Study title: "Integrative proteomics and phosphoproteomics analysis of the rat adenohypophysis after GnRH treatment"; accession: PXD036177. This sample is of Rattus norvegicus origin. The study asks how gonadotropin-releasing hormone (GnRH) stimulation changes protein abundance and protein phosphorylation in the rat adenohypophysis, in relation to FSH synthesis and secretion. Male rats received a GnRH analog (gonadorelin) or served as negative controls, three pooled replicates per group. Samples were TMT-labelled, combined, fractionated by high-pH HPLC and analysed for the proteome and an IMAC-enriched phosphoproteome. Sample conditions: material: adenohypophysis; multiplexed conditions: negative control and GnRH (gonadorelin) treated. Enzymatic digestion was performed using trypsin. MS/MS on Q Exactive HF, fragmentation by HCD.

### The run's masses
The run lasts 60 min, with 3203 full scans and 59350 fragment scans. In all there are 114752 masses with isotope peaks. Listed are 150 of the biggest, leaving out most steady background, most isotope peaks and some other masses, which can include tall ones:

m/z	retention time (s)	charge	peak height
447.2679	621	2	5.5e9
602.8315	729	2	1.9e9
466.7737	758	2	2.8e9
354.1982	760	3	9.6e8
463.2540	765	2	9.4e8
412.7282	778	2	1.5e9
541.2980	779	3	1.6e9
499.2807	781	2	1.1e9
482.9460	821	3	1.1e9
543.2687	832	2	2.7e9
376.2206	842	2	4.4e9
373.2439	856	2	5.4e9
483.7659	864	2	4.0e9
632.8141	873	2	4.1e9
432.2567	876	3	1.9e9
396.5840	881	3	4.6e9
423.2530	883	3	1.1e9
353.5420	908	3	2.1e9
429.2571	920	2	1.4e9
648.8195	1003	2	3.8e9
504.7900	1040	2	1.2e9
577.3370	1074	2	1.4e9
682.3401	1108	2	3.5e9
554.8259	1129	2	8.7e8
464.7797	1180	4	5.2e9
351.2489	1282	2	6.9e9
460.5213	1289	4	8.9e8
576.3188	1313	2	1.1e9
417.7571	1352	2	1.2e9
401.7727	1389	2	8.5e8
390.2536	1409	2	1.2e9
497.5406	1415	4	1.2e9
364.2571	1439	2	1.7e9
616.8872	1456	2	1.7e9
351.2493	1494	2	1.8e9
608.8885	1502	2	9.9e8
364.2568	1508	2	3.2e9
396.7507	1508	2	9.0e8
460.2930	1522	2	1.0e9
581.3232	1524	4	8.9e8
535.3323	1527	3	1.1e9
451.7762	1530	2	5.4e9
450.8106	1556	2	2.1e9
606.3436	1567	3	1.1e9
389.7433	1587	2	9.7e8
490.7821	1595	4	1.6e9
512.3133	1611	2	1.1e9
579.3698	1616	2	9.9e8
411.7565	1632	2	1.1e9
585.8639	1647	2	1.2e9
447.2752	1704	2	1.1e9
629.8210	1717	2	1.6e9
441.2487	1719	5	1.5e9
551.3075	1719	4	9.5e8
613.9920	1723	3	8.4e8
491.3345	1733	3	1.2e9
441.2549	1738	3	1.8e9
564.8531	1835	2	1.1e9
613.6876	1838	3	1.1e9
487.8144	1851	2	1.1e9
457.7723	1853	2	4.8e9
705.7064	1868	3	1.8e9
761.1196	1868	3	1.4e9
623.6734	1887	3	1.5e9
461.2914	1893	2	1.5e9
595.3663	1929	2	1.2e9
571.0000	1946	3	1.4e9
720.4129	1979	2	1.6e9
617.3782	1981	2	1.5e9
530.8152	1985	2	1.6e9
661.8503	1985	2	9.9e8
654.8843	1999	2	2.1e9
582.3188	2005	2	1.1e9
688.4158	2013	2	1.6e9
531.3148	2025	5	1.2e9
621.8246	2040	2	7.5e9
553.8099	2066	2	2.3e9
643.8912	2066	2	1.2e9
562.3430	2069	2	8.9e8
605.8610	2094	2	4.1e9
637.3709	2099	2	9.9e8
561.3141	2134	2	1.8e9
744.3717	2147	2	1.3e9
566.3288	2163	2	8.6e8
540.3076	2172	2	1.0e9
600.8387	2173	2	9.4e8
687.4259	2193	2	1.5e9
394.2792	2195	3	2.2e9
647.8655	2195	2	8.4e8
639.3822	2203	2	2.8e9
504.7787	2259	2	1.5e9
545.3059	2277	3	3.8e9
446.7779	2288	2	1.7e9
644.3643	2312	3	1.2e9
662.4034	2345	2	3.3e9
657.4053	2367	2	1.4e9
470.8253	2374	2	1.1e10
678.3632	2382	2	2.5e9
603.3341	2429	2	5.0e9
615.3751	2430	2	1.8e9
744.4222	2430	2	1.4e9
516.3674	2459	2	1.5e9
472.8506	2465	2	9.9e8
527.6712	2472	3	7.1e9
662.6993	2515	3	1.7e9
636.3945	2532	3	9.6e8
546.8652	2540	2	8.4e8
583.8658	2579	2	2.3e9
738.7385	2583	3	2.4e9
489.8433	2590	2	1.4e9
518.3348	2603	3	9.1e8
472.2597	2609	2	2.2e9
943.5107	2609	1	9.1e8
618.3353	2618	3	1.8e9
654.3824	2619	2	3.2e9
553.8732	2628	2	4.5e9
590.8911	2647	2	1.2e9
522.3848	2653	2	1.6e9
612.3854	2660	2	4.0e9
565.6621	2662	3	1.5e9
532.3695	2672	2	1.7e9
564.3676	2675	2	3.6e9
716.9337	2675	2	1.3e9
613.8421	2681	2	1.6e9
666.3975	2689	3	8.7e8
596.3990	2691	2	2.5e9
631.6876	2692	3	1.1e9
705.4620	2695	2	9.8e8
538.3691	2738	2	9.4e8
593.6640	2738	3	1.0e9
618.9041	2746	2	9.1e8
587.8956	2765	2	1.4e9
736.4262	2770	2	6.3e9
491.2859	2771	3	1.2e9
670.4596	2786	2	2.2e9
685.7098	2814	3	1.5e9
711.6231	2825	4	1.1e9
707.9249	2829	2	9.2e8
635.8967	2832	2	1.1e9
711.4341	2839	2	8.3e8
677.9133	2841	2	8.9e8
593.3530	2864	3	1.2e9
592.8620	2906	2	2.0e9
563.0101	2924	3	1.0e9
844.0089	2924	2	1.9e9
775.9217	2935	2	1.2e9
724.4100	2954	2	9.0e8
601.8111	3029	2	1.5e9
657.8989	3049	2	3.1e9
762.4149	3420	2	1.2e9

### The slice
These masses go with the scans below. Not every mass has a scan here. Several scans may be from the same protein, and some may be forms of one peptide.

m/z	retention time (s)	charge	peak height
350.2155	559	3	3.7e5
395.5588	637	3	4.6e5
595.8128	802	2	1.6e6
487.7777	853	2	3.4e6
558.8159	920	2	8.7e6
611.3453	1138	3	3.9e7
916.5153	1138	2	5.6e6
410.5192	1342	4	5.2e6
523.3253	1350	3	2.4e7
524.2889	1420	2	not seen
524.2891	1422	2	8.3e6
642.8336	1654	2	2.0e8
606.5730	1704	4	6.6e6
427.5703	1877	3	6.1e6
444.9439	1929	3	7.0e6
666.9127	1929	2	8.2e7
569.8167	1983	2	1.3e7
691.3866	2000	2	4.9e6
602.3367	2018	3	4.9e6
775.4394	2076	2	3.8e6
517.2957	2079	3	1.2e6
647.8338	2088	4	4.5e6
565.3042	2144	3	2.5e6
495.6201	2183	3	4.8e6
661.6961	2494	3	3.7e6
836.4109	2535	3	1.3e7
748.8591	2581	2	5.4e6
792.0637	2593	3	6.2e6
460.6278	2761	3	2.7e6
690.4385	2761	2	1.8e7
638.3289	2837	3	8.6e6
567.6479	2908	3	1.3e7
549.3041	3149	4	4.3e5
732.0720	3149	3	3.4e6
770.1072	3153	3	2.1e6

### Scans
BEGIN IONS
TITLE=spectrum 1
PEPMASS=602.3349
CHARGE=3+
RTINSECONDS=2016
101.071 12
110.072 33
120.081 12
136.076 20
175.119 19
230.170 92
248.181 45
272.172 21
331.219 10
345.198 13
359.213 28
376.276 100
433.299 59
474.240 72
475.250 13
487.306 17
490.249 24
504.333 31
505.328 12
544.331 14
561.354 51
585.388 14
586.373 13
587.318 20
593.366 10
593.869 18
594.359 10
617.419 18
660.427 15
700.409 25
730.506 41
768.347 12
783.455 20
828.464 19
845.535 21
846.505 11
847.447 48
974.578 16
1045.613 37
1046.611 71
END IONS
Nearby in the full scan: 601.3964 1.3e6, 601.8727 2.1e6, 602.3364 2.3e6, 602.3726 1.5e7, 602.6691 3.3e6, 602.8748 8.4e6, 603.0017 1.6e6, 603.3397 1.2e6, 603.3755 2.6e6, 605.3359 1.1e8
Marked peaks:
ion	m/z
y1	376.276
y2	433.299
y3	561.354
y4	660.427
b3	585.388
b5	847.447
y3-NH3	544.331
imm. Q	101.071
tag ion	230.170
Ranking:
1. [TMT6plex]-ILEM[Oxidation]DPSNVQGK[TMT6plex] (0.99)
Source protein: Protein O-mannosyl-transferase TMTC3 (Tmtc3, A6IG92)

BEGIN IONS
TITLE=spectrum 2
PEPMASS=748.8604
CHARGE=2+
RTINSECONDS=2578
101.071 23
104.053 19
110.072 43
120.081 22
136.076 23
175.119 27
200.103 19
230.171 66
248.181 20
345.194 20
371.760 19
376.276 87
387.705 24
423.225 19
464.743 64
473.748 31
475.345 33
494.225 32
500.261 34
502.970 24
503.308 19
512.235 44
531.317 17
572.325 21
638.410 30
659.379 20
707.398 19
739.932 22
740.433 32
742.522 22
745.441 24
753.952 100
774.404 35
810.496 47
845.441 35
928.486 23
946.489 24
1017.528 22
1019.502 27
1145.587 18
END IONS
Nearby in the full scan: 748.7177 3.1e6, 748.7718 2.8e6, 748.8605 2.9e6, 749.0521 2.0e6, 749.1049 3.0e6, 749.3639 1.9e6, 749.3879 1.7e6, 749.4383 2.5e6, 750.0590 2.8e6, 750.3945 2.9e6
Marked peaks:
ion	m/z
b3	531.317
b4	659.379
b5	774.404
b6	845.441
b7	946.489
b8	1017.528
b9	1145.587
b7-H2O	928.486
imm. Q	101.071
imm. M	104.053
tag ion	230.171
Ranking:
1. [TMT6plex]-VAMQDATAQMAM (0.99)
Source protein: Aconitate hydratase, mitochondrial (Aco2, Q9ER34)

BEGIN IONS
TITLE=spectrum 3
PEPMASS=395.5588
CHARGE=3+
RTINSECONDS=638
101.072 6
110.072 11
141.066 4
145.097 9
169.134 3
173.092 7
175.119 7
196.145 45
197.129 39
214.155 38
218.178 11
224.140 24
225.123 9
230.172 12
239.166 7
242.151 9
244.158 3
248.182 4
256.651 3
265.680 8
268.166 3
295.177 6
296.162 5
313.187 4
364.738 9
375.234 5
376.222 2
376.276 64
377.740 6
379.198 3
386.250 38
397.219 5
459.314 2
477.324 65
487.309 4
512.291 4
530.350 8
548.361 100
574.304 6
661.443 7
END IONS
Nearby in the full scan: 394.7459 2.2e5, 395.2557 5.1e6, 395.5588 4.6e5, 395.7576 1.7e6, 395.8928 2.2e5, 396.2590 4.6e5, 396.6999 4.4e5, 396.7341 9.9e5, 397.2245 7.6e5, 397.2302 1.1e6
Marked peaks:
ion	m/z
y1	175.119
y3	375.234
y4	512.291
y4++	256.651
b4	574.304
imm. H	110.072
tag ion	230.172
Ranking:
1. [TMT6plex]-DASAVHTVR (0.90)
Source protein: Inversin (Invs, D4A4A8)

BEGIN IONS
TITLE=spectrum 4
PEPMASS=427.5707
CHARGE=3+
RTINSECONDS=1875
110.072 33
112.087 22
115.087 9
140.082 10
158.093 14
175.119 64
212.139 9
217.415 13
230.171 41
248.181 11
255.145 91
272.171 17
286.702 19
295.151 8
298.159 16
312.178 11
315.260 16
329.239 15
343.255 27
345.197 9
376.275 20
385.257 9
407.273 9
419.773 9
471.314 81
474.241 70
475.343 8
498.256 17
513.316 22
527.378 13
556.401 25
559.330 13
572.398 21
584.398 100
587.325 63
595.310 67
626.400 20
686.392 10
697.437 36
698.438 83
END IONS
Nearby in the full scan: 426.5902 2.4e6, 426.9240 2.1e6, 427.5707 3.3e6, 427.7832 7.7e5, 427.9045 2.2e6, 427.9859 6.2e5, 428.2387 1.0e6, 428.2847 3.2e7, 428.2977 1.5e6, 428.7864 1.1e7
Marked peaks:
ion	m/z
y1	175.119
y2	312.178
y3	498.256
y4	595.310
y4++	298.159
b1	345.197
b2	474.241
b3	587.325
b4	686.392
y1-NH3	158.093
y2-NH3	295.151
a3	559.330
imm. H	110.072
imm. R-NH3	112.087
tag ion	230.171
Ranking:
1. [TMT6plex]-DEIVPWHR (0.99)
Source protein: Palmitoyl-protein thioesterase ABHD10, mitochondrial (Abhd10, Q5I0K5)

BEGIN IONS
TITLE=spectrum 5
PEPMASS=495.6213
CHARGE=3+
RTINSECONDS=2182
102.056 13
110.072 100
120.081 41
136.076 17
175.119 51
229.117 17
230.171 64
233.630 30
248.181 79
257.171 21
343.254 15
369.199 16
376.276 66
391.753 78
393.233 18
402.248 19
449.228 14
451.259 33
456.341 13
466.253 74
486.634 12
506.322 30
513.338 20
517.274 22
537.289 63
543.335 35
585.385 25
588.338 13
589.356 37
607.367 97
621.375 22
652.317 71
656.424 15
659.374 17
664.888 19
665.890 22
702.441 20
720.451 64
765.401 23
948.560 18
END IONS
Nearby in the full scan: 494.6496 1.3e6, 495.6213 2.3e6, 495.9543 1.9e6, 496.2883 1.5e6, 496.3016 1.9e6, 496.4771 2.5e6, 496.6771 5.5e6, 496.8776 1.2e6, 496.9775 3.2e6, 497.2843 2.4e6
Marked peaks:
ion	m/z
y1	175.119
y3	369.199
y4	466.253
y4++	233.630
y5	537.289
y6	652.317
y7	765.401
b1	393.233
b2	506.322
b3	607.367
b4	720.451
b6	948.560
y4-NH3	449.228
b3-H2O	589.356
b4-H2O	702.441
internal-ID	229.117
imm. H	110.072
imm. Y	136.076
tag ion	230.171
Ranking:
1. [TMT6plex]-YITIIDAPGHR (0.99)
Source protein: Elongation factor 1-alpha 2 (Eef1a2, P62632)

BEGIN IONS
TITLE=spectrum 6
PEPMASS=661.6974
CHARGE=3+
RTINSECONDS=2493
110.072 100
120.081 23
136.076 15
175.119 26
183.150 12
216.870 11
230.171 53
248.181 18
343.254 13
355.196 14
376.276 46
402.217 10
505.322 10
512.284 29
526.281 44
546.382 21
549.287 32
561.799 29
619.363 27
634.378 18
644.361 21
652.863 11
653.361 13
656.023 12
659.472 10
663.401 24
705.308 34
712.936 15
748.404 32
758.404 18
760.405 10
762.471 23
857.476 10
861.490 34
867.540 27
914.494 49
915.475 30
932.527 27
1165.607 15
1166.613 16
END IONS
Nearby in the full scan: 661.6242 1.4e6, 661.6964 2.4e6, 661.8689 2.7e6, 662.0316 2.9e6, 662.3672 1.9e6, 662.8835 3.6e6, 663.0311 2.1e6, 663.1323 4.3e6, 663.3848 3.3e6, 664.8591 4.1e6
Marked peaks:
ion	m/z
y1	376.276
y2	505.322
y3	619.363
y4	748.404
y5	861.490
y6	932.527
b1	343.254
b3	644.361
b4	758.404
b5	857.476
b6	914.494
b7++	526.281
b8++	561.799
precursor-NH3+++	656.023
imm. H	110.072
tag ion	230.171
Ranking:
1. [TMT6plex]-LWN[Deamidated]NVGHALENEK[TMT6plex] (0.95)
Source protein: Protein O-mannosyl-transferase TMTC3 (Tmtc3, A6IG92)

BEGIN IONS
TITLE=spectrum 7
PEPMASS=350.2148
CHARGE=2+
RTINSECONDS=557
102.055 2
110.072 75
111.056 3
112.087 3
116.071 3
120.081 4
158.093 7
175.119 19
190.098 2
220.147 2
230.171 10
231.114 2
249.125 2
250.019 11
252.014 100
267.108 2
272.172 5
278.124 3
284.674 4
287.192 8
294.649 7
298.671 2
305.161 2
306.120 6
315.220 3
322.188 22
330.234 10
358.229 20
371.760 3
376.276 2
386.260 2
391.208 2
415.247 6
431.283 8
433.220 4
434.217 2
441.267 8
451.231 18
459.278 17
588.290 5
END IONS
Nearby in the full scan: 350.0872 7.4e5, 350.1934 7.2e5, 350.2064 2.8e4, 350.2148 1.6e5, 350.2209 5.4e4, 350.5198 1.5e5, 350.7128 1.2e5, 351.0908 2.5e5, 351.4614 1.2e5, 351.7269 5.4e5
Marked peaks: no assignments
Ranking: no reliable match

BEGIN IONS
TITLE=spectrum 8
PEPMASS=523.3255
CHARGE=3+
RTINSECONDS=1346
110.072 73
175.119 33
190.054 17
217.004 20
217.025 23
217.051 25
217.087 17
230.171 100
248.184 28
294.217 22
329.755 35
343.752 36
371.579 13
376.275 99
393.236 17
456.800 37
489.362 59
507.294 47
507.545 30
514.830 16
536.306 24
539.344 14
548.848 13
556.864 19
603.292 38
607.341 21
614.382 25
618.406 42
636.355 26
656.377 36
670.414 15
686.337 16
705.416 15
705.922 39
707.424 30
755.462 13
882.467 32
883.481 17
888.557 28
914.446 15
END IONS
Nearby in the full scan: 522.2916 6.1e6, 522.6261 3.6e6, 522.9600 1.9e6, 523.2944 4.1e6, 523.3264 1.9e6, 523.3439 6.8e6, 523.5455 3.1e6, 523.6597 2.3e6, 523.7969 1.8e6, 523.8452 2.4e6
Marked peaks:
ion	m/z
y1	175.119
y6	656.377
y8	882.467
b1++	294.217
b2++	343.752
b4++	456.800
b6++	548.848
tag ion	230.171
Ranking:
1. [TMT6plex]-K[TMT6plex]VPEPSPVTR (0.99)
Source protein: Kinesin-like protein KIF21A (Kif21a, D3ZCG2)

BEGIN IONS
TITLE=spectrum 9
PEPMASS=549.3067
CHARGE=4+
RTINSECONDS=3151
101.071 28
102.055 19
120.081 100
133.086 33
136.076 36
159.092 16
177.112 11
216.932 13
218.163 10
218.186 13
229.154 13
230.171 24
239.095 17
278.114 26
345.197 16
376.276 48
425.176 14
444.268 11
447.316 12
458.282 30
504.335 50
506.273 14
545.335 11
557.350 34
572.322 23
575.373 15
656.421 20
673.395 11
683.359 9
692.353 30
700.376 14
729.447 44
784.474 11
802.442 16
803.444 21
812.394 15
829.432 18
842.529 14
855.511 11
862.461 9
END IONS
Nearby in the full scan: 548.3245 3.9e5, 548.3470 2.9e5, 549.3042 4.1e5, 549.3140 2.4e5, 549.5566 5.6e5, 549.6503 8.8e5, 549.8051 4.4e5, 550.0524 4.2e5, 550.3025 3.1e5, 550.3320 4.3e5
Marked peaks:
ion	m/z
y1	376.276
y2	447.316
y3	504.335
y4	575.373
y6	729.447
y7	842.529
b1	345.197
b2	458.282
b3	572.322
b4	700.376
b5	829.432
b4-NH3	683.359
b5-NH3	812.394
internal-YN	278.114
imm. Q	101.071
imm. E	102.055
imm. F	120.081
imm. Y	136.076
tag ion	230.171
Ranking:
1. [TMT6plex]-DINQEVYNFLAT[Dehydrated]AGAK[TMT6plex] (0.85)
Source protein: Aconitate hydratase, mitochondrial (Aco2, Q9ER34)

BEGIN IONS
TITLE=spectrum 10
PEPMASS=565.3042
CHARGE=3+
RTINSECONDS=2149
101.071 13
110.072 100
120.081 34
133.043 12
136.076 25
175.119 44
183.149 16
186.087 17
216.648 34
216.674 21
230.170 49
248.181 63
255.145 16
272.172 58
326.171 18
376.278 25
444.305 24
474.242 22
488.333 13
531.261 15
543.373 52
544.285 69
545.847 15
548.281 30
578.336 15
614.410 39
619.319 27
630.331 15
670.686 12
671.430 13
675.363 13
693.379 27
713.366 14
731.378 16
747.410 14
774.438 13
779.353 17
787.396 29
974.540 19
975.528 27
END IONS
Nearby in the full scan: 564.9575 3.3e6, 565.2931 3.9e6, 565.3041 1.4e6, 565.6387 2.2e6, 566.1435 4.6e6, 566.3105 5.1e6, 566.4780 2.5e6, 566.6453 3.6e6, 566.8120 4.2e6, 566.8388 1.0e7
Marked peaks:
ion	m/z
y1	175.119
y7	787.396
b4	693.379
b4-H2O	675.363
imm. Q	101.071
imm. F	120.081
tag ion	230.170
Ranking:
1. [TMT6plex]-SQFTITPGSEQ[Deamidated]IR (0.40)
2. [TMT6plex]-HLDRSPESDRPR (0.10)
Source protein: Aconitate hydratase, mitochondrial (Aco2, Q9ER34), if the peptide is right

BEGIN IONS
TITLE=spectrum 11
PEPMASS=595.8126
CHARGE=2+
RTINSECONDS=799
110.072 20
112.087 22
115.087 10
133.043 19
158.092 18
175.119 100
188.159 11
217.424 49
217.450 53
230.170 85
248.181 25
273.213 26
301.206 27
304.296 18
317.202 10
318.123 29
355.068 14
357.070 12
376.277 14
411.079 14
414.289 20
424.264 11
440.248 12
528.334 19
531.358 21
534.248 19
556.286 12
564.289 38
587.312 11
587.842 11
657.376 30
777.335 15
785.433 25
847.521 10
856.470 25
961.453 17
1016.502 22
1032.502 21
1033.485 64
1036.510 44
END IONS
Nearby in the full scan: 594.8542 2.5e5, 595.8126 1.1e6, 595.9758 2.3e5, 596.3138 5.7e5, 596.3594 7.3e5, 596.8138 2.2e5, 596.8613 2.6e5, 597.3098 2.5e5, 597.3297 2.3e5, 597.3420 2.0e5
Marked peaks:
ion	m/z
y1	175.119
y4	534.248
y6	777.335
b1	301.206
b2	414.289
b3	528.334
b4	657.376
b5	785.433
b6	856.470
b7	1016.502
y1-NH3	158.092
y2-NH3	318.123
a1	273.213
imm. R-NH3	112.087
imm. C(cam)	133.043
tag ion	230.170
Ranking:
1. [TMT6plex]-ALNEQAC[Carbamidomethyl]R (0.99)
Source protein: C2CD2-like (C2cd2l, F7EUW3)

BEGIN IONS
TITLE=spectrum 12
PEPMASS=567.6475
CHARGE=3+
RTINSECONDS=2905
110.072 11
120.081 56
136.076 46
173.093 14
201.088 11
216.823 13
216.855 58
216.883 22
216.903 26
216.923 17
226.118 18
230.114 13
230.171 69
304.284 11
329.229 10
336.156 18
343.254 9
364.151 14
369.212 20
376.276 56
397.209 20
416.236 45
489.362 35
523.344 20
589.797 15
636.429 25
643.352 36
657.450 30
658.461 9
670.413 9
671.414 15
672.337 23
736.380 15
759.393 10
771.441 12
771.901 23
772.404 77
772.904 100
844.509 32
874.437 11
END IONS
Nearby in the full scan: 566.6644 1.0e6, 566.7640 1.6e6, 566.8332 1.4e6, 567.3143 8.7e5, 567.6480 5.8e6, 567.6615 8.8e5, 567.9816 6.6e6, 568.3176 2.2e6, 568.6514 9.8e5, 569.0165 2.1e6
Marked peaks:
ion	m/z
y1	376.276
y2	523.344
y9++	643.352
b2	416.236
imm. F	120.081
tag ion	230.171
Ranking:
1. [TMT6plex]-ADIANLAEEFK[TMT6plex] with a sodium ion in place of a proton (+21.982 Da); the site is not settled (0.35)
Source protein: Aconitate hydratase, mitochondrial (Aco2, Q9ER34), if the peptide is right

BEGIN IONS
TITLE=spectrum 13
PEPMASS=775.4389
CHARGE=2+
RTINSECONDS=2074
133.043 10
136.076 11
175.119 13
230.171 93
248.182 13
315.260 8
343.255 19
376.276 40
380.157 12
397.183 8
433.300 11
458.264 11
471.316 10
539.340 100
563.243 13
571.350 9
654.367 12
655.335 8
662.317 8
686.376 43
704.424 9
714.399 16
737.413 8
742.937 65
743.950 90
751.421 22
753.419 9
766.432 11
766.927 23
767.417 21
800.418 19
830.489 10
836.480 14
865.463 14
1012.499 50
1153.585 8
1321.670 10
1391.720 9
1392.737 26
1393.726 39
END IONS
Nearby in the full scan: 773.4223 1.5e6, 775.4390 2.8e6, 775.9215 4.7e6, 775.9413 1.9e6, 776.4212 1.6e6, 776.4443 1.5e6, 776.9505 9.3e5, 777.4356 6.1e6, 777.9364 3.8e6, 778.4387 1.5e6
Marked peaks:
ion	m/z
y1	376.276
y4	737.413
y5	836.480
b1	343.255
b2	471.316
b4	714.399
a1	315.260
precursor-H2O++	766.432
precursor-NH3++	766.927
tag ion	230.171
Ranking:
1. [TMT6plex]-LQQDVTEMK[TMT6plex] (0.99)
Source protein: Kinesin-like protein KIF21A (Kif21a, D3ZCG2)

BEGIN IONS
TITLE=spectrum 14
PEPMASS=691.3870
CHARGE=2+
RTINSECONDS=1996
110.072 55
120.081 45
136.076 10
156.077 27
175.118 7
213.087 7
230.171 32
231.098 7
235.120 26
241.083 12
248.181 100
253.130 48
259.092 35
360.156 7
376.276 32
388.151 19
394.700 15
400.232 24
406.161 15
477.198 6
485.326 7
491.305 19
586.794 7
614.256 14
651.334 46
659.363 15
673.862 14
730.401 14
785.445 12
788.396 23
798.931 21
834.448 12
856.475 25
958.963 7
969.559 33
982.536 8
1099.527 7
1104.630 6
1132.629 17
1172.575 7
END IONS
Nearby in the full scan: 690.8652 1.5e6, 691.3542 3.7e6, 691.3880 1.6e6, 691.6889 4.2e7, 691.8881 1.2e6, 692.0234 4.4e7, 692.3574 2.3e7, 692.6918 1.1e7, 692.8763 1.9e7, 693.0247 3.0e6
Marked peaks:
ion	m/z
y1	175.118
y3	400.232
b3	485.326
b8	982.536
tag ion	230.171
Ranking:
1. [TMT6plex]-LAAPDLGDPQR (0.90)
Source protein: PRA1 family protein (Praf2, A0A0G2JTX2)

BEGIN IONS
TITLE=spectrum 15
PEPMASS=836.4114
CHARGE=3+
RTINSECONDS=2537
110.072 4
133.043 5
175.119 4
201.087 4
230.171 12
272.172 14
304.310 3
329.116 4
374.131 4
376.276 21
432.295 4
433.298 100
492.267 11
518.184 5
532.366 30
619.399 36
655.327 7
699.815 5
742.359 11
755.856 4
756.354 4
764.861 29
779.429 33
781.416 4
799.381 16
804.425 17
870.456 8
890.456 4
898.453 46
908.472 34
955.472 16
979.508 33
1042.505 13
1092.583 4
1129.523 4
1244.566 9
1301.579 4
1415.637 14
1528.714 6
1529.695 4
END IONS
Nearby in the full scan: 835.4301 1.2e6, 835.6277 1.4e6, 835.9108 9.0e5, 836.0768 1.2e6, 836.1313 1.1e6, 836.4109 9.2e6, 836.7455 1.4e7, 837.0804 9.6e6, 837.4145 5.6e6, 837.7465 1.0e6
Marked peaks:
ion	m/z
y1	376.276
y2	433.298
y3	532.366
y4	619.399
y5	779.429
y6	908.472
y7	979.508
y8	1092.583
b2	492.267
b3	655.327
b4	742.359
b5	799.381
b6	898.453
b7	955.472
b8	1042.505
b10	1244.566
b11	1301.579
b12	1415.637
b13	1528.714
y6-H2O	890.456
a6	870.456
internal-AE	201.087
internal-SDGN	374.131
imm. C(cam)	133.043
tag ion	230.171
Ranking:
1. [TMT6plex]-FDYSGVGSSDGNLAEC[Carbamidomethyl]SVGK[TMT6plex] (0.99)
Source protein: Palmitoyl-protein thioesterase ABHD10, mitochondrial (Abhd10, Q5I0K5)

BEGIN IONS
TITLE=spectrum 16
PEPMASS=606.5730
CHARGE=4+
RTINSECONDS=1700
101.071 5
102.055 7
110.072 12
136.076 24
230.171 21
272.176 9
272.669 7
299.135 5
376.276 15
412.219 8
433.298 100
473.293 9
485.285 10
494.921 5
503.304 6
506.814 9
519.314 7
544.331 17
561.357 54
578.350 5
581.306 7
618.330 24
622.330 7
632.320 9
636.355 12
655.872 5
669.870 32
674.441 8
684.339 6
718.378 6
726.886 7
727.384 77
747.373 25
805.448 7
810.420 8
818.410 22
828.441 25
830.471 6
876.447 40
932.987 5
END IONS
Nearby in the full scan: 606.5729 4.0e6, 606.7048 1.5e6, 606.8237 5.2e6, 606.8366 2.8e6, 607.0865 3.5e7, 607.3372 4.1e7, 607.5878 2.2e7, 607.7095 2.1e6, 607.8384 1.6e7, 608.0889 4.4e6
Marked peaks:
ion	m/z
y5	632.320
y7	828.441
b8++	581.306
b11+++	494.921
y7-H2O	810.420
b10-H2O++	684.339
a3	473.293
imm. E	102.055
imm. H	110.072
tag ion	230.171
Ranking:
1. [TMT6plex]-EAAHHC[Carbamidomethyl]LLHSPIPVTC[Carbamidomethyl]PVR (0.60)
Source protein: Palmitoyl-protein thioesterase ABHD10, mitochondrial (Abhd10, Q5I0K5), if the peptide is right
Probable second peptide in the scan: [TMT6plex]-TATDEAYK[TMT6plex]DPSNLQGK[TMT6plex] (4+), giving y1 376.276, y2 433.298, b3 503.304, y3 561.357, b4 618.330, y4 674.441, b5 747.373, b6 818.410

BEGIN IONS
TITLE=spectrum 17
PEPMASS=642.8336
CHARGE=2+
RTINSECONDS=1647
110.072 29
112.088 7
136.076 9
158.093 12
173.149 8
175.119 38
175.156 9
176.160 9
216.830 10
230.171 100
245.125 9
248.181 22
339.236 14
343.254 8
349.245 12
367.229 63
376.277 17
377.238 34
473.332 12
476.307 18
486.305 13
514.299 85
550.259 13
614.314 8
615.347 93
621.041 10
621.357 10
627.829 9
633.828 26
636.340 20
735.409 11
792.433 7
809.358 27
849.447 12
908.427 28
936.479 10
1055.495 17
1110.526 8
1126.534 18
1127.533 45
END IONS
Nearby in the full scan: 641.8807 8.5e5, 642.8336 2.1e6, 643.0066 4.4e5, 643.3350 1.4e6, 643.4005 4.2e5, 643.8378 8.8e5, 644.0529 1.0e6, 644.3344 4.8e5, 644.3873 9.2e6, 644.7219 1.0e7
Marked peaks:
ion	m/z
y1	175.119
y6	550.259
y8	809.358
y9	908.427
b1	377.238
b2	476.307
b3	636.340
b4	735.409
b5	792.433
b6	849.447
b7	936.479
y1-NH3	158.093
y2-NH3	245.125
a1	349.245
precursor-H2O++	633.828
imm. R-NH3	112.088
tag ion	230.171
Ranking:
1. [TMT6plex]-FVC[Carbamidomethyl]VGGSSSR (0.99)
Source protein: Uridine phosphorylase (Upp1, Q499V1)

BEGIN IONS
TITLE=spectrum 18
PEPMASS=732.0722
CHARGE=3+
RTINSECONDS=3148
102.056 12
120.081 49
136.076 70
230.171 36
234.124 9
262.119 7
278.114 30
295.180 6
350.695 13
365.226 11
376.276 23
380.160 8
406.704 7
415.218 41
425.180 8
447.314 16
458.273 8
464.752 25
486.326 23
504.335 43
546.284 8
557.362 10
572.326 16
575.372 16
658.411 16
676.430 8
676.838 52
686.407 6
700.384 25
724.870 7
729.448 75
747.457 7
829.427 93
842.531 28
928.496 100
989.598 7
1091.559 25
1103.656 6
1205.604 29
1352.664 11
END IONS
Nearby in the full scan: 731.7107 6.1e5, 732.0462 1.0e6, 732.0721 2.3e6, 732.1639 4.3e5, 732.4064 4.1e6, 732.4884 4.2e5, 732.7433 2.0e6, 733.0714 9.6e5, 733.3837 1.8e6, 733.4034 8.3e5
The same neutral mass and time as scan 9, whose b3, b4, b5, y2, y3, y4, y6 and y7 recur. So it is probably the same peptide, though this scan can't settle it alone.
Marked peaks: no assignments
Ranking: no peptide assigned

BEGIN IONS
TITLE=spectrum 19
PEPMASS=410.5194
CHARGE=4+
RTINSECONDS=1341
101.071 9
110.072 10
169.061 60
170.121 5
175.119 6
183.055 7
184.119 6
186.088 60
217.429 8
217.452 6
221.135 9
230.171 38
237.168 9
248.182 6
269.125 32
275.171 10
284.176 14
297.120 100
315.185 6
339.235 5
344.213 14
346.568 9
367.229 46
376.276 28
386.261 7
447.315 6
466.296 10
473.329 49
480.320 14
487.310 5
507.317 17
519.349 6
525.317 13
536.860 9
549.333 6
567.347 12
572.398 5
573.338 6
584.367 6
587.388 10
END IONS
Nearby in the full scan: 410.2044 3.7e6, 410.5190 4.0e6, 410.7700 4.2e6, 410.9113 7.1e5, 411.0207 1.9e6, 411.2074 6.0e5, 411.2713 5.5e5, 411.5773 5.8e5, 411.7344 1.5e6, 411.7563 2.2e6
Marked peaks:
ion	m/z
y1	376.276
y2	473.329
y2++	237.168
y4++	480.320
y5++	536.860
y6++	587.388
b1	367.229
b1++	184.119
b2	466.296
b3	567.347
b3++	284.176
b5++	519.349
b5+++	346.568
y3-H2O	584.367
b3-H2O	549.333
b3-H2O++	275.171
a1	339.235
internal-TLK[TMT6plex]	572.398
imm. H	110.072
tag ion	230.171
Ranking:
1. [TMT6plex]-HVTLK[TMT6plex]EPK[TMT6plex] (0.99)
Source protein: Beta-2-microglobulin (B2m, P07151)

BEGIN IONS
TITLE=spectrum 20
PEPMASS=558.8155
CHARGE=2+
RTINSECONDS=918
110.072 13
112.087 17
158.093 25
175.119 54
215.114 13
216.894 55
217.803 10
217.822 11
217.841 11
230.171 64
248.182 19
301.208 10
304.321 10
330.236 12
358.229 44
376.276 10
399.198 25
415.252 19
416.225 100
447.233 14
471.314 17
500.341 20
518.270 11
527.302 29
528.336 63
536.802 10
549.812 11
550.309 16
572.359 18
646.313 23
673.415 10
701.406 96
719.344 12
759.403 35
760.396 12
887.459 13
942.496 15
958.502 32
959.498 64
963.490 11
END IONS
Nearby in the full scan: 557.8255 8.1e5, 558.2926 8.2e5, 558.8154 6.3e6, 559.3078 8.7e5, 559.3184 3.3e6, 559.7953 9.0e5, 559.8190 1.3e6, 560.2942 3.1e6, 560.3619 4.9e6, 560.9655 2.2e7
Marked peaks:
ion	m/z
y1	175.119
y4	416.225
y6	646.313
y7	759.403
b1	358.229
b2	471.314
b3	572.359
b4	701.406
b7	942.496
y1-NH3	158.093
y2-NH3	215.114
y4-NH3	399.198
a1	330.236
precursor-H2O++	549.812
precursor-NH3++	550.309
imm. R-NH3	112.087
tag ion	230.171
Ranking:
1. [TMT6plex]-QLTEPSGR (0.98)
Source protein: C2CD2-like (C2cd2l, F7EUW3)

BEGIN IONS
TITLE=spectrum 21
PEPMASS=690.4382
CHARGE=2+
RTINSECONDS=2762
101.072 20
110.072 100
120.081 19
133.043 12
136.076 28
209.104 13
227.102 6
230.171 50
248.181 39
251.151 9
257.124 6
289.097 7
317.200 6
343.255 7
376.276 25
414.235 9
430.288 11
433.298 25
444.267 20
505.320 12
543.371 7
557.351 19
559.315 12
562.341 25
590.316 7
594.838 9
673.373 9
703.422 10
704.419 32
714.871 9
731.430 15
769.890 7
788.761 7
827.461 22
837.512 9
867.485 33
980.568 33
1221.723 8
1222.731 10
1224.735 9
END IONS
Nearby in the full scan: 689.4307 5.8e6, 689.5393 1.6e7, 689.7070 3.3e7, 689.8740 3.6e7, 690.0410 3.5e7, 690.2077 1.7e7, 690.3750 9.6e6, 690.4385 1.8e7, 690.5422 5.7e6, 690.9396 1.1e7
Marked peaks:
ion	m/z
y1	376.276
y5	837.512
b1	317.200
b2	430.288
b3	543.371
imm. F	120.081
tag ion	230.171
Ranking:
1. [TMT6plex]-SLITFVNK[TMT6plex] (0.90)
Source protein: Parvin, beta (Parvb, A0A8I5Y6N4)

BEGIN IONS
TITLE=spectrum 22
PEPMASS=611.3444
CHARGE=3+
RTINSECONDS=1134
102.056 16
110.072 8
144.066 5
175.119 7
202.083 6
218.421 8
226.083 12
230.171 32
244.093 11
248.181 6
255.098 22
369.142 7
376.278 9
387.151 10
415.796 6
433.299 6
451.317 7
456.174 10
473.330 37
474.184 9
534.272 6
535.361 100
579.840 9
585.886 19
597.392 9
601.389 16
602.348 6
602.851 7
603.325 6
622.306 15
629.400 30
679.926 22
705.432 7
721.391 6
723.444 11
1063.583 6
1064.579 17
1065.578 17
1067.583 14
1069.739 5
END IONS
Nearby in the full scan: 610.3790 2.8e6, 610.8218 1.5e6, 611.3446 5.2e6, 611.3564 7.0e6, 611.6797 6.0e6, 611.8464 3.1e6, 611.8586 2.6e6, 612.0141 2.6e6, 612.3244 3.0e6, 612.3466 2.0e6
Marked peaks:
ion	m/z
y1	376.278
y2	473.330
y3++	415.796
y4++	451.317
y6++	535.361
y7++	585.886
y8++	629.400
y9++	679.926
y10++	723.444
b1	144.066
b3	387.151
b4	474.184
b2-H2O	255.098
b3-H2O	369.142
b4-H2O	456.174
internal-NS	202.083
internal-EN-H2O	226.083
internal-EN	244.093
internal-PAAK[TMT6plex]	597.392
imm. E	102.056
tag ion	230.171
Ranking:
1. [Acetyl]-TENSTSTPAAK[TMT6plex]PK[TMT6plex] (0.99)
Source protein: Histone H1.0 (H1-0, P43278)

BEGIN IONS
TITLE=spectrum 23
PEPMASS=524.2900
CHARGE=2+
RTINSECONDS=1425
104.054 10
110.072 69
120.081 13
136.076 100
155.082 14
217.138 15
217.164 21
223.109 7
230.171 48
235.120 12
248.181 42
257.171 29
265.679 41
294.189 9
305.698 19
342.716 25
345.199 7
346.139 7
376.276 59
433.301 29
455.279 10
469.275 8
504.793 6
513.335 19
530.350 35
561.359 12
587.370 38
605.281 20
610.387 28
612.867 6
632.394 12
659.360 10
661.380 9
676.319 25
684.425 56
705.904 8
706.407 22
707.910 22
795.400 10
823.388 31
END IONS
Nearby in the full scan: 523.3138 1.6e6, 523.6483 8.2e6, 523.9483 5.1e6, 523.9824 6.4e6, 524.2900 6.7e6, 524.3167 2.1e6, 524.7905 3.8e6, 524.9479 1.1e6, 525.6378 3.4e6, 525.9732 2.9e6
Marked peaks:
ion	m/z
y1	376.276
y2	433.301
y3	530.350
y4	587.370
y4++	294.189
y5	684.425
y5++	342.716
b3-H2O	346.139
imm. Y	136.076
tag ion	230.171
Ranking:
1. [Acetyl]-ASYPGPGK[TMT6plex] (0.99)
Source protein: AMP deaminase 2 (Ampd2, Q02356)

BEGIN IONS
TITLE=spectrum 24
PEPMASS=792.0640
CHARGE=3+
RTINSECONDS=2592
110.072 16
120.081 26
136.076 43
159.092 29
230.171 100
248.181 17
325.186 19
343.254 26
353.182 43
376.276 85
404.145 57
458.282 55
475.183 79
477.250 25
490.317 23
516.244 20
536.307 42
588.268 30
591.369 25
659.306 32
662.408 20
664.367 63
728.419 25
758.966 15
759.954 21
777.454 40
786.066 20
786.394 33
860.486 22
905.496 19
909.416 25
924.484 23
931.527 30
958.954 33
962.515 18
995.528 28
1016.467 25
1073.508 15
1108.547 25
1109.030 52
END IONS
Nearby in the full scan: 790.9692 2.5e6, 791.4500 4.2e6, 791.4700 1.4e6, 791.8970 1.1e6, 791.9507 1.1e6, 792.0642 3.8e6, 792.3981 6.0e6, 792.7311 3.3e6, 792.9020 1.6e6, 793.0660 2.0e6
Marked peaks:
ion	m/z
y1	376.276
y5++	477.250
y13++	909.416
y14++	958.954
y15++	1016.467
b1	343.254
b2	458.282
b5	728.419
b7	962.515
precursor-H2O+++	786.066
precursor-NH3+++	786.394
imm. F	120.081
imm. W	159.092
tag ion	230.171
Ranking:
1. [TMT6plex]-LDVGNFSWGSEC[Carbamidomethyl]C[Carbamidomethyl]TRK[TMT6plex] (0.90)
Source protein: Small ribosomal subunit protein eS8 (Rps8, P62243)

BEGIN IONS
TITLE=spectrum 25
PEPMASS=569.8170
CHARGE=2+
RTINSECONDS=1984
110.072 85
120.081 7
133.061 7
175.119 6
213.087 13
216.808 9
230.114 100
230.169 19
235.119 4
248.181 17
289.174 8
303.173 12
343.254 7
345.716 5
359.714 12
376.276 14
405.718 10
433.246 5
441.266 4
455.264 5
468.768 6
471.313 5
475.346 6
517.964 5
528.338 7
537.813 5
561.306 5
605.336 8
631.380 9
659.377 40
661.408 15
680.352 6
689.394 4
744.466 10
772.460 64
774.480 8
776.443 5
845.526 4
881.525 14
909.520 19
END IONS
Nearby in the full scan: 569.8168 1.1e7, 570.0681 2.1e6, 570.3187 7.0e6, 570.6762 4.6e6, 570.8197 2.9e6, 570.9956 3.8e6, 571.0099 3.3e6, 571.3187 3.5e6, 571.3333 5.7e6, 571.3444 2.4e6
Marked peaks:
ion	m/z
y1	175.119
b1	343.254
b2	471.313
precursor-NH3++	561.306
imm. F	120.081
tag ion	230.169
Ranking:
1. [TMT6plex]-LQSMFQR (0.75)
Source protein: RNA helicase (Fancm, A0A0G2K7F0), if the peptide is right

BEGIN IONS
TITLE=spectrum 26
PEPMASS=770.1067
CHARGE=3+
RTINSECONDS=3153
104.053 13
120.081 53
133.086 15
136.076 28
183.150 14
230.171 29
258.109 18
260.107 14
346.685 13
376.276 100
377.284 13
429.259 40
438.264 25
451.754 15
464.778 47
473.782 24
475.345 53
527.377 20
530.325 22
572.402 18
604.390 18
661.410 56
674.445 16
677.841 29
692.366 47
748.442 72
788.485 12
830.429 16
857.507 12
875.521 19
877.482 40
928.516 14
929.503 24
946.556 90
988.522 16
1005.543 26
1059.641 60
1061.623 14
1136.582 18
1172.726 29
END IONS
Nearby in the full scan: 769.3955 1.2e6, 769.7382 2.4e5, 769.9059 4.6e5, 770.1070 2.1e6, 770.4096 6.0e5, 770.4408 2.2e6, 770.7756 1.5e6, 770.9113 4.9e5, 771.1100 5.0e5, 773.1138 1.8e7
Marked peaks:
ion	m/z
y1	376.276
y2	475.345
y3	604.390
y4	661.410
y5	748.442
y6	877.482
y7	1005.543
y8	1136.582
b3	527.377
b4	674.445
b5	788.485
b6	875.521
b7	946.556
b8	1059.641
b9	1172.726
y7-NH3	988.522
b6-H2O	857.507
internal-QE	258.109
internal-MQ	260.107
imm. M	104.053
imm. F	120.081
tag ion	230.171
Ranking:
1. [TMT6plex]-LALFNSAILMQESGEVK[TMT6plex] (0.99)
Source protein: Protein O-mannosyl-transferase TMTC3 (Tmtc3, A6IG92)

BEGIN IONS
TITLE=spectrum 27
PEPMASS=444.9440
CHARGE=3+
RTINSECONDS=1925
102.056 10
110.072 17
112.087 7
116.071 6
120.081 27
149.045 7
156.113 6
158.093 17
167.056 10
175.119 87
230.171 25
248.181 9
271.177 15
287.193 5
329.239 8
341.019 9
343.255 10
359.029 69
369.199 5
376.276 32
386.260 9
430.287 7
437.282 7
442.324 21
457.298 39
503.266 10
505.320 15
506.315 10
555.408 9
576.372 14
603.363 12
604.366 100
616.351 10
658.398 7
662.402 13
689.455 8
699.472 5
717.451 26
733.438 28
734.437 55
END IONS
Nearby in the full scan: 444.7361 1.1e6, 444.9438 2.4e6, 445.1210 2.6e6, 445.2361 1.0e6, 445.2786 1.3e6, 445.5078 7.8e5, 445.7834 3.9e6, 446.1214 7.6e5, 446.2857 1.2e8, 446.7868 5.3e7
Marked peaks:
ion	m/z
y1	376.276
y2	505.320
b1	329.239
b2	442.324
b3	555.408
y3-H2O	616.351
imm. E	102.056
tag ion	230.171
Ranking:
1. [TMT6plex]-VIISGEEK[TMT6plex] (0.90)
Source protein: AMP deaminase 2 (Ampd2, Q02356)

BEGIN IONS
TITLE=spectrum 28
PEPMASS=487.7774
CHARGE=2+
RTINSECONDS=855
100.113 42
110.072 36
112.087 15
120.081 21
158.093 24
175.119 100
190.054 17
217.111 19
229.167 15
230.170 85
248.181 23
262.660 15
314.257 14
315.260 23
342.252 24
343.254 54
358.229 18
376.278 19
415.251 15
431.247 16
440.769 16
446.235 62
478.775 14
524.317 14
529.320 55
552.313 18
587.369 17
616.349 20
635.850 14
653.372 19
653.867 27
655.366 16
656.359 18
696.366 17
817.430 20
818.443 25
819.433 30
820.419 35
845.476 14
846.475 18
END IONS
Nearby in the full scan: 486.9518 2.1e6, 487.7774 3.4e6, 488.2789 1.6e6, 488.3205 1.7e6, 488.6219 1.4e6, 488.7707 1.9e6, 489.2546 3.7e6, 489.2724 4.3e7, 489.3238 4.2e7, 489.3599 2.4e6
Marked peaks:
ion	m/z
y1	175.119
y4	446.235
b1	343.254
b3	529.320
b4	616.349
y1-NH3	158.093
a1	315.260
precursor-H2O++	478.775
imm. R-NH3	112.087
tag ion	230.170
Ranking:
1. [TMT6plex]-LADSPSR (0.55)
Source protein: C2CD2-like (C2cd2l, F7EUW3), if the peptide is right

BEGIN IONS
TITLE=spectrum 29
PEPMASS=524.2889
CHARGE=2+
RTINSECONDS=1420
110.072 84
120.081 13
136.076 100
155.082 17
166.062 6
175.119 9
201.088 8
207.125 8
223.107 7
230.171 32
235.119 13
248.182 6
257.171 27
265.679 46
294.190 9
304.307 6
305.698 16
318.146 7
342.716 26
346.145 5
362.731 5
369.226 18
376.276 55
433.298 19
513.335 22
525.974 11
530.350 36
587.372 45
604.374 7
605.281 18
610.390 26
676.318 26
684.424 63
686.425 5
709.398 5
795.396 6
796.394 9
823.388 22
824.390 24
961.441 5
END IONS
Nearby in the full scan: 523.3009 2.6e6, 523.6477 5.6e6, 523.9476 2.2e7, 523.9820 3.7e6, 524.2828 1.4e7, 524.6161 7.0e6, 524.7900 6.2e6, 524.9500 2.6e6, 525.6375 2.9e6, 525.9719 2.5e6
Same precursor as scan 23 and at about the same time. Recurring here: scan 23's y1, y2, y3, y4, y4++, y5 and y5++.
Marked peaks:
ion	m/z
y1	376.276
y2	433.298
y3	530.350
y4	587.372
y4++	294.190
y5	684.424
y5++	342.716
b2	201.088
internal-PG	155.082
internal-YPG	318.146
imm. Y	136.076
tag ion	230.171
Ranking:
1. [Acetyl]-ASYPGPGK[TMT6plex] (0.99)
Source protein: AMP deaminase 2 (Ampd2, Q02356)

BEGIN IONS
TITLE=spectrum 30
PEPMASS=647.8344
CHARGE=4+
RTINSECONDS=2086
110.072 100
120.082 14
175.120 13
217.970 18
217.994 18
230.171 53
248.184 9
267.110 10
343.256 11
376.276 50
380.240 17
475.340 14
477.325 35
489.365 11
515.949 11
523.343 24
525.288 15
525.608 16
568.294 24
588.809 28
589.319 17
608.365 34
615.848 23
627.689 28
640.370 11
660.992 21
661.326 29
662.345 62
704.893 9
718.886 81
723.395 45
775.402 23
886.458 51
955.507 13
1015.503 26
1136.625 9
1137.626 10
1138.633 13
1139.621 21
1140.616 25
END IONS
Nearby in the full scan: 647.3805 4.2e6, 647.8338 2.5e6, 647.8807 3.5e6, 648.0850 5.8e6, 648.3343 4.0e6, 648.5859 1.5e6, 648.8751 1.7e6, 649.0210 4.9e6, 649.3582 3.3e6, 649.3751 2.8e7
Marked peaks:
ion	m/z
y1	376.276
y2	477.325
y3	608.365
y4	723.395
y5	886.458
y6	1015.503
b3++	380.240
b6++	588.809
b7++	662.345
b8++	718.886
b10+++	568.294
b12+++	660.992
internal-HE	267.110
imm. H	110.072
imm. F	120.082
tag ion	230.171
b12+++ 13C	661.326
Ranking:
1. [TMT6plex]-K[TMT6plex]GDQC[Carbamidomethyl]EFLHEYDMTK[TMT6plex] (0.99)
Source protein: Cleavage and polyadenylation specificity factor subunit 4 (Cpsf4, Q5FVR7)

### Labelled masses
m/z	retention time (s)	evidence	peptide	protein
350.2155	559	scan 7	not assigned	-
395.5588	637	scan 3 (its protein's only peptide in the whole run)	[TMT6plex]-DASAVHTVR	Invs (rests on one peptide)
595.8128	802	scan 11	[TMT6plex]-ALNEQAC[Carbamidomethyl]R	C2cd2l
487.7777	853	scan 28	[TMT6plex]-LADSPSR (uncertain)	C2cd2l, if the peptide is right
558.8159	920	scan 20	[TMT6plex]-QLTEPSGR	C2cd2l
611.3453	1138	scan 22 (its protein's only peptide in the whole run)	[Acetyl]-TENSTSTPAAK[TMT6plex]PK[TMT6plex]	H1-0 (rests on one peptide)
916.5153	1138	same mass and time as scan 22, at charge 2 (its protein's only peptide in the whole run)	[Acetyl]-TENSTSTPAAK[TMT6plex]PK[TMT6plex]	H1-0 (rests on one peptide)
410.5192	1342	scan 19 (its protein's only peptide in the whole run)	[TMT6plex]-HVTLK[TMT6plex]EPK[TMT6plex]	B2m (rests on one peptide)
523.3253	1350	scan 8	[TMT6plex]-K[TMT6plex]VPEPSPVTR	Kif21a
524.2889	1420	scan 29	[Acetyl]-ASYPGPGK[TMT6plex]	Ampd2
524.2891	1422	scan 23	[Acetyl]-ASYPGPGK[TMT6plex]	Ampd2
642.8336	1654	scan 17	[TMT6plex]-FVC[Carbamidomethyl]VGGSSSR	Upp1
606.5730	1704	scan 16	[TMT6plex]-EAAHHC[Carbamidomethyl]LLHSPIPVTC[Carbamidomethyl]PVR (uncertain)	Abhd10, if the peptide is right
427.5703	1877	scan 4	[TMT6plex]-DEIVPWHR	Abhd10
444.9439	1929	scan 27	[TMT6plex]-VIISGEEK[TMT6plex]	Ampd2
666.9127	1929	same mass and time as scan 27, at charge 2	[TMT6plex]-VIISGEEK[TMT6plex]	Ampd2
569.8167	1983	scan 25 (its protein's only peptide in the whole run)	[TMT6plex]-LQSMFQR (uncertain)	Fancm, if the peptide is right (rests on one peptide)
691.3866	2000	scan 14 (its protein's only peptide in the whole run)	[TMT6plex]-LAAPDLGDPQR	Praf2 (rests on one peptide)
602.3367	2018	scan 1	[TMT6plex]-ILEM[Oxidation]DPSNVQGK[TMT6plex]	Tmtc3
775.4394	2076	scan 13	[TMT6plex]-LQQDVTEMK[TMT6plex]	Kif21a
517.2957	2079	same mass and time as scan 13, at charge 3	[TMT6plex]-LQQDVTEMK[TMT6plex]	Kif21a
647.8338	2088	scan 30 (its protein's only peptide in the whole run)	[TMT6plex]-K[TMT6plex]GDQC[Carbamidomethyl]EFLHEYDMTK[TMT6plex]	Cpsf4 (rests on one peptide)
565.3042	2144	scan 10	[TMT6plex]-SQFTITPGSEQ[Deamidated]IR (only a guess)	Aco2, if the peptide is right
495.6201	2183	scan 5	[TMT6plex]-YITIIDAPGHR	Eef1a2
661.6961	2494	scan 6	[TMT6plex]-LWN[Deamidated]NVGHALENEK[TMT6plex]	Tmtc3
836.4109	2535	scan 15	[TMT6plex]-FDYSGVGSSDGNLAEC[Carbamidomethyl]SVGK[TMT6plex]	Abhd10
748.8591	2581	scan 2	[TMT6plex]-VAMQDATAQMAM	Aco2
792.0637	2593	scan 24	[TMT6plex]-LDVGNFSWGSEC[Carbamidomethyl]C[Carbamidomethyl]TRK[TMT6plex]	Rps8
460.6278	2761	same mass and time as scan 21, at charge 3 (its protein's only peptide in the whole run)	[TMT6plex]-SLITFVNK[TMT6plex]	Parvb (rests on one peptide)
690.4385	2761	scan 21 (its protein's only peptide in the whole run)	[TMT6plex]-SLITFVNK[TMT6plex]	Parvb (rests on one peptide)
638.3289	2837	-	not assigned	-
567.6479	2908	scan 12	[TMT6plex]-ADIANLAEEFK[TMT6plex] + a sodium ion in place of a proton (+21.982 Da) (site open) (only a guess)	Aco2, if the peptide is right
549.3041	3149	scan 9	[TMT6plex]-DINQEVYNFLAT[Dehydrated]AGAK[TMT6plex]	Aco2
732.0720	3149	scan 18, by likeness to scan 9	[TMT6plex]-DINQEVYNFLAT[Dehydrated]AGAK[TMT6plex]	Aco2
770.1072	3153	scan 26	[TMT6plex]-LALFNSAILMQESGEVK[TMT6plex]	Tmtc3

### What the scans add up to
- Scans 1, 6 and 26: 3 peptides of Protein O-mannosyl-transferase TMTC3 (Tmtc3, A6IG92). These scans cover residues 453-465, 637-653 and 768-779 of its 920 residues.
- Scans 2 and 9: 2 peptides of Aconitate hydratase, mitochondrial (Aco2, Q9ER34). These scans cover residues 96-107 and 145-160 of its 780 residues. Scans 10 and 12 may belong here too.
- Scans 4 and 15: 2 peptides of Palmitoyl-protein thioesterase ABHD10, mitochondrial (Abhd10, Q5I0K5). These scans cover residues 101-120 and 240-247 of its 297 residues. Scan 16 may belong here too.
- Scans 8 and 13: 2 peptides of Kinesin-like protein KIF21A (Kif21a, D3ZCG2). These scans cover residues 761-769 and 1236-1245 of its 1672 residues.
- Scans 11 and 20: 2 peptides of C2CD2-like (C2cd2l, F7EUW3). These scans cover residues 109-116 and 517-524 of its 708 residues. Scan 28 may belong here too.
- Scans 23, 27 and 29: 2 peptides of AMP deaminase 2 (Ampd2, Q02356). These scans cover residues 2-9 and 168-175 of its 824 residues.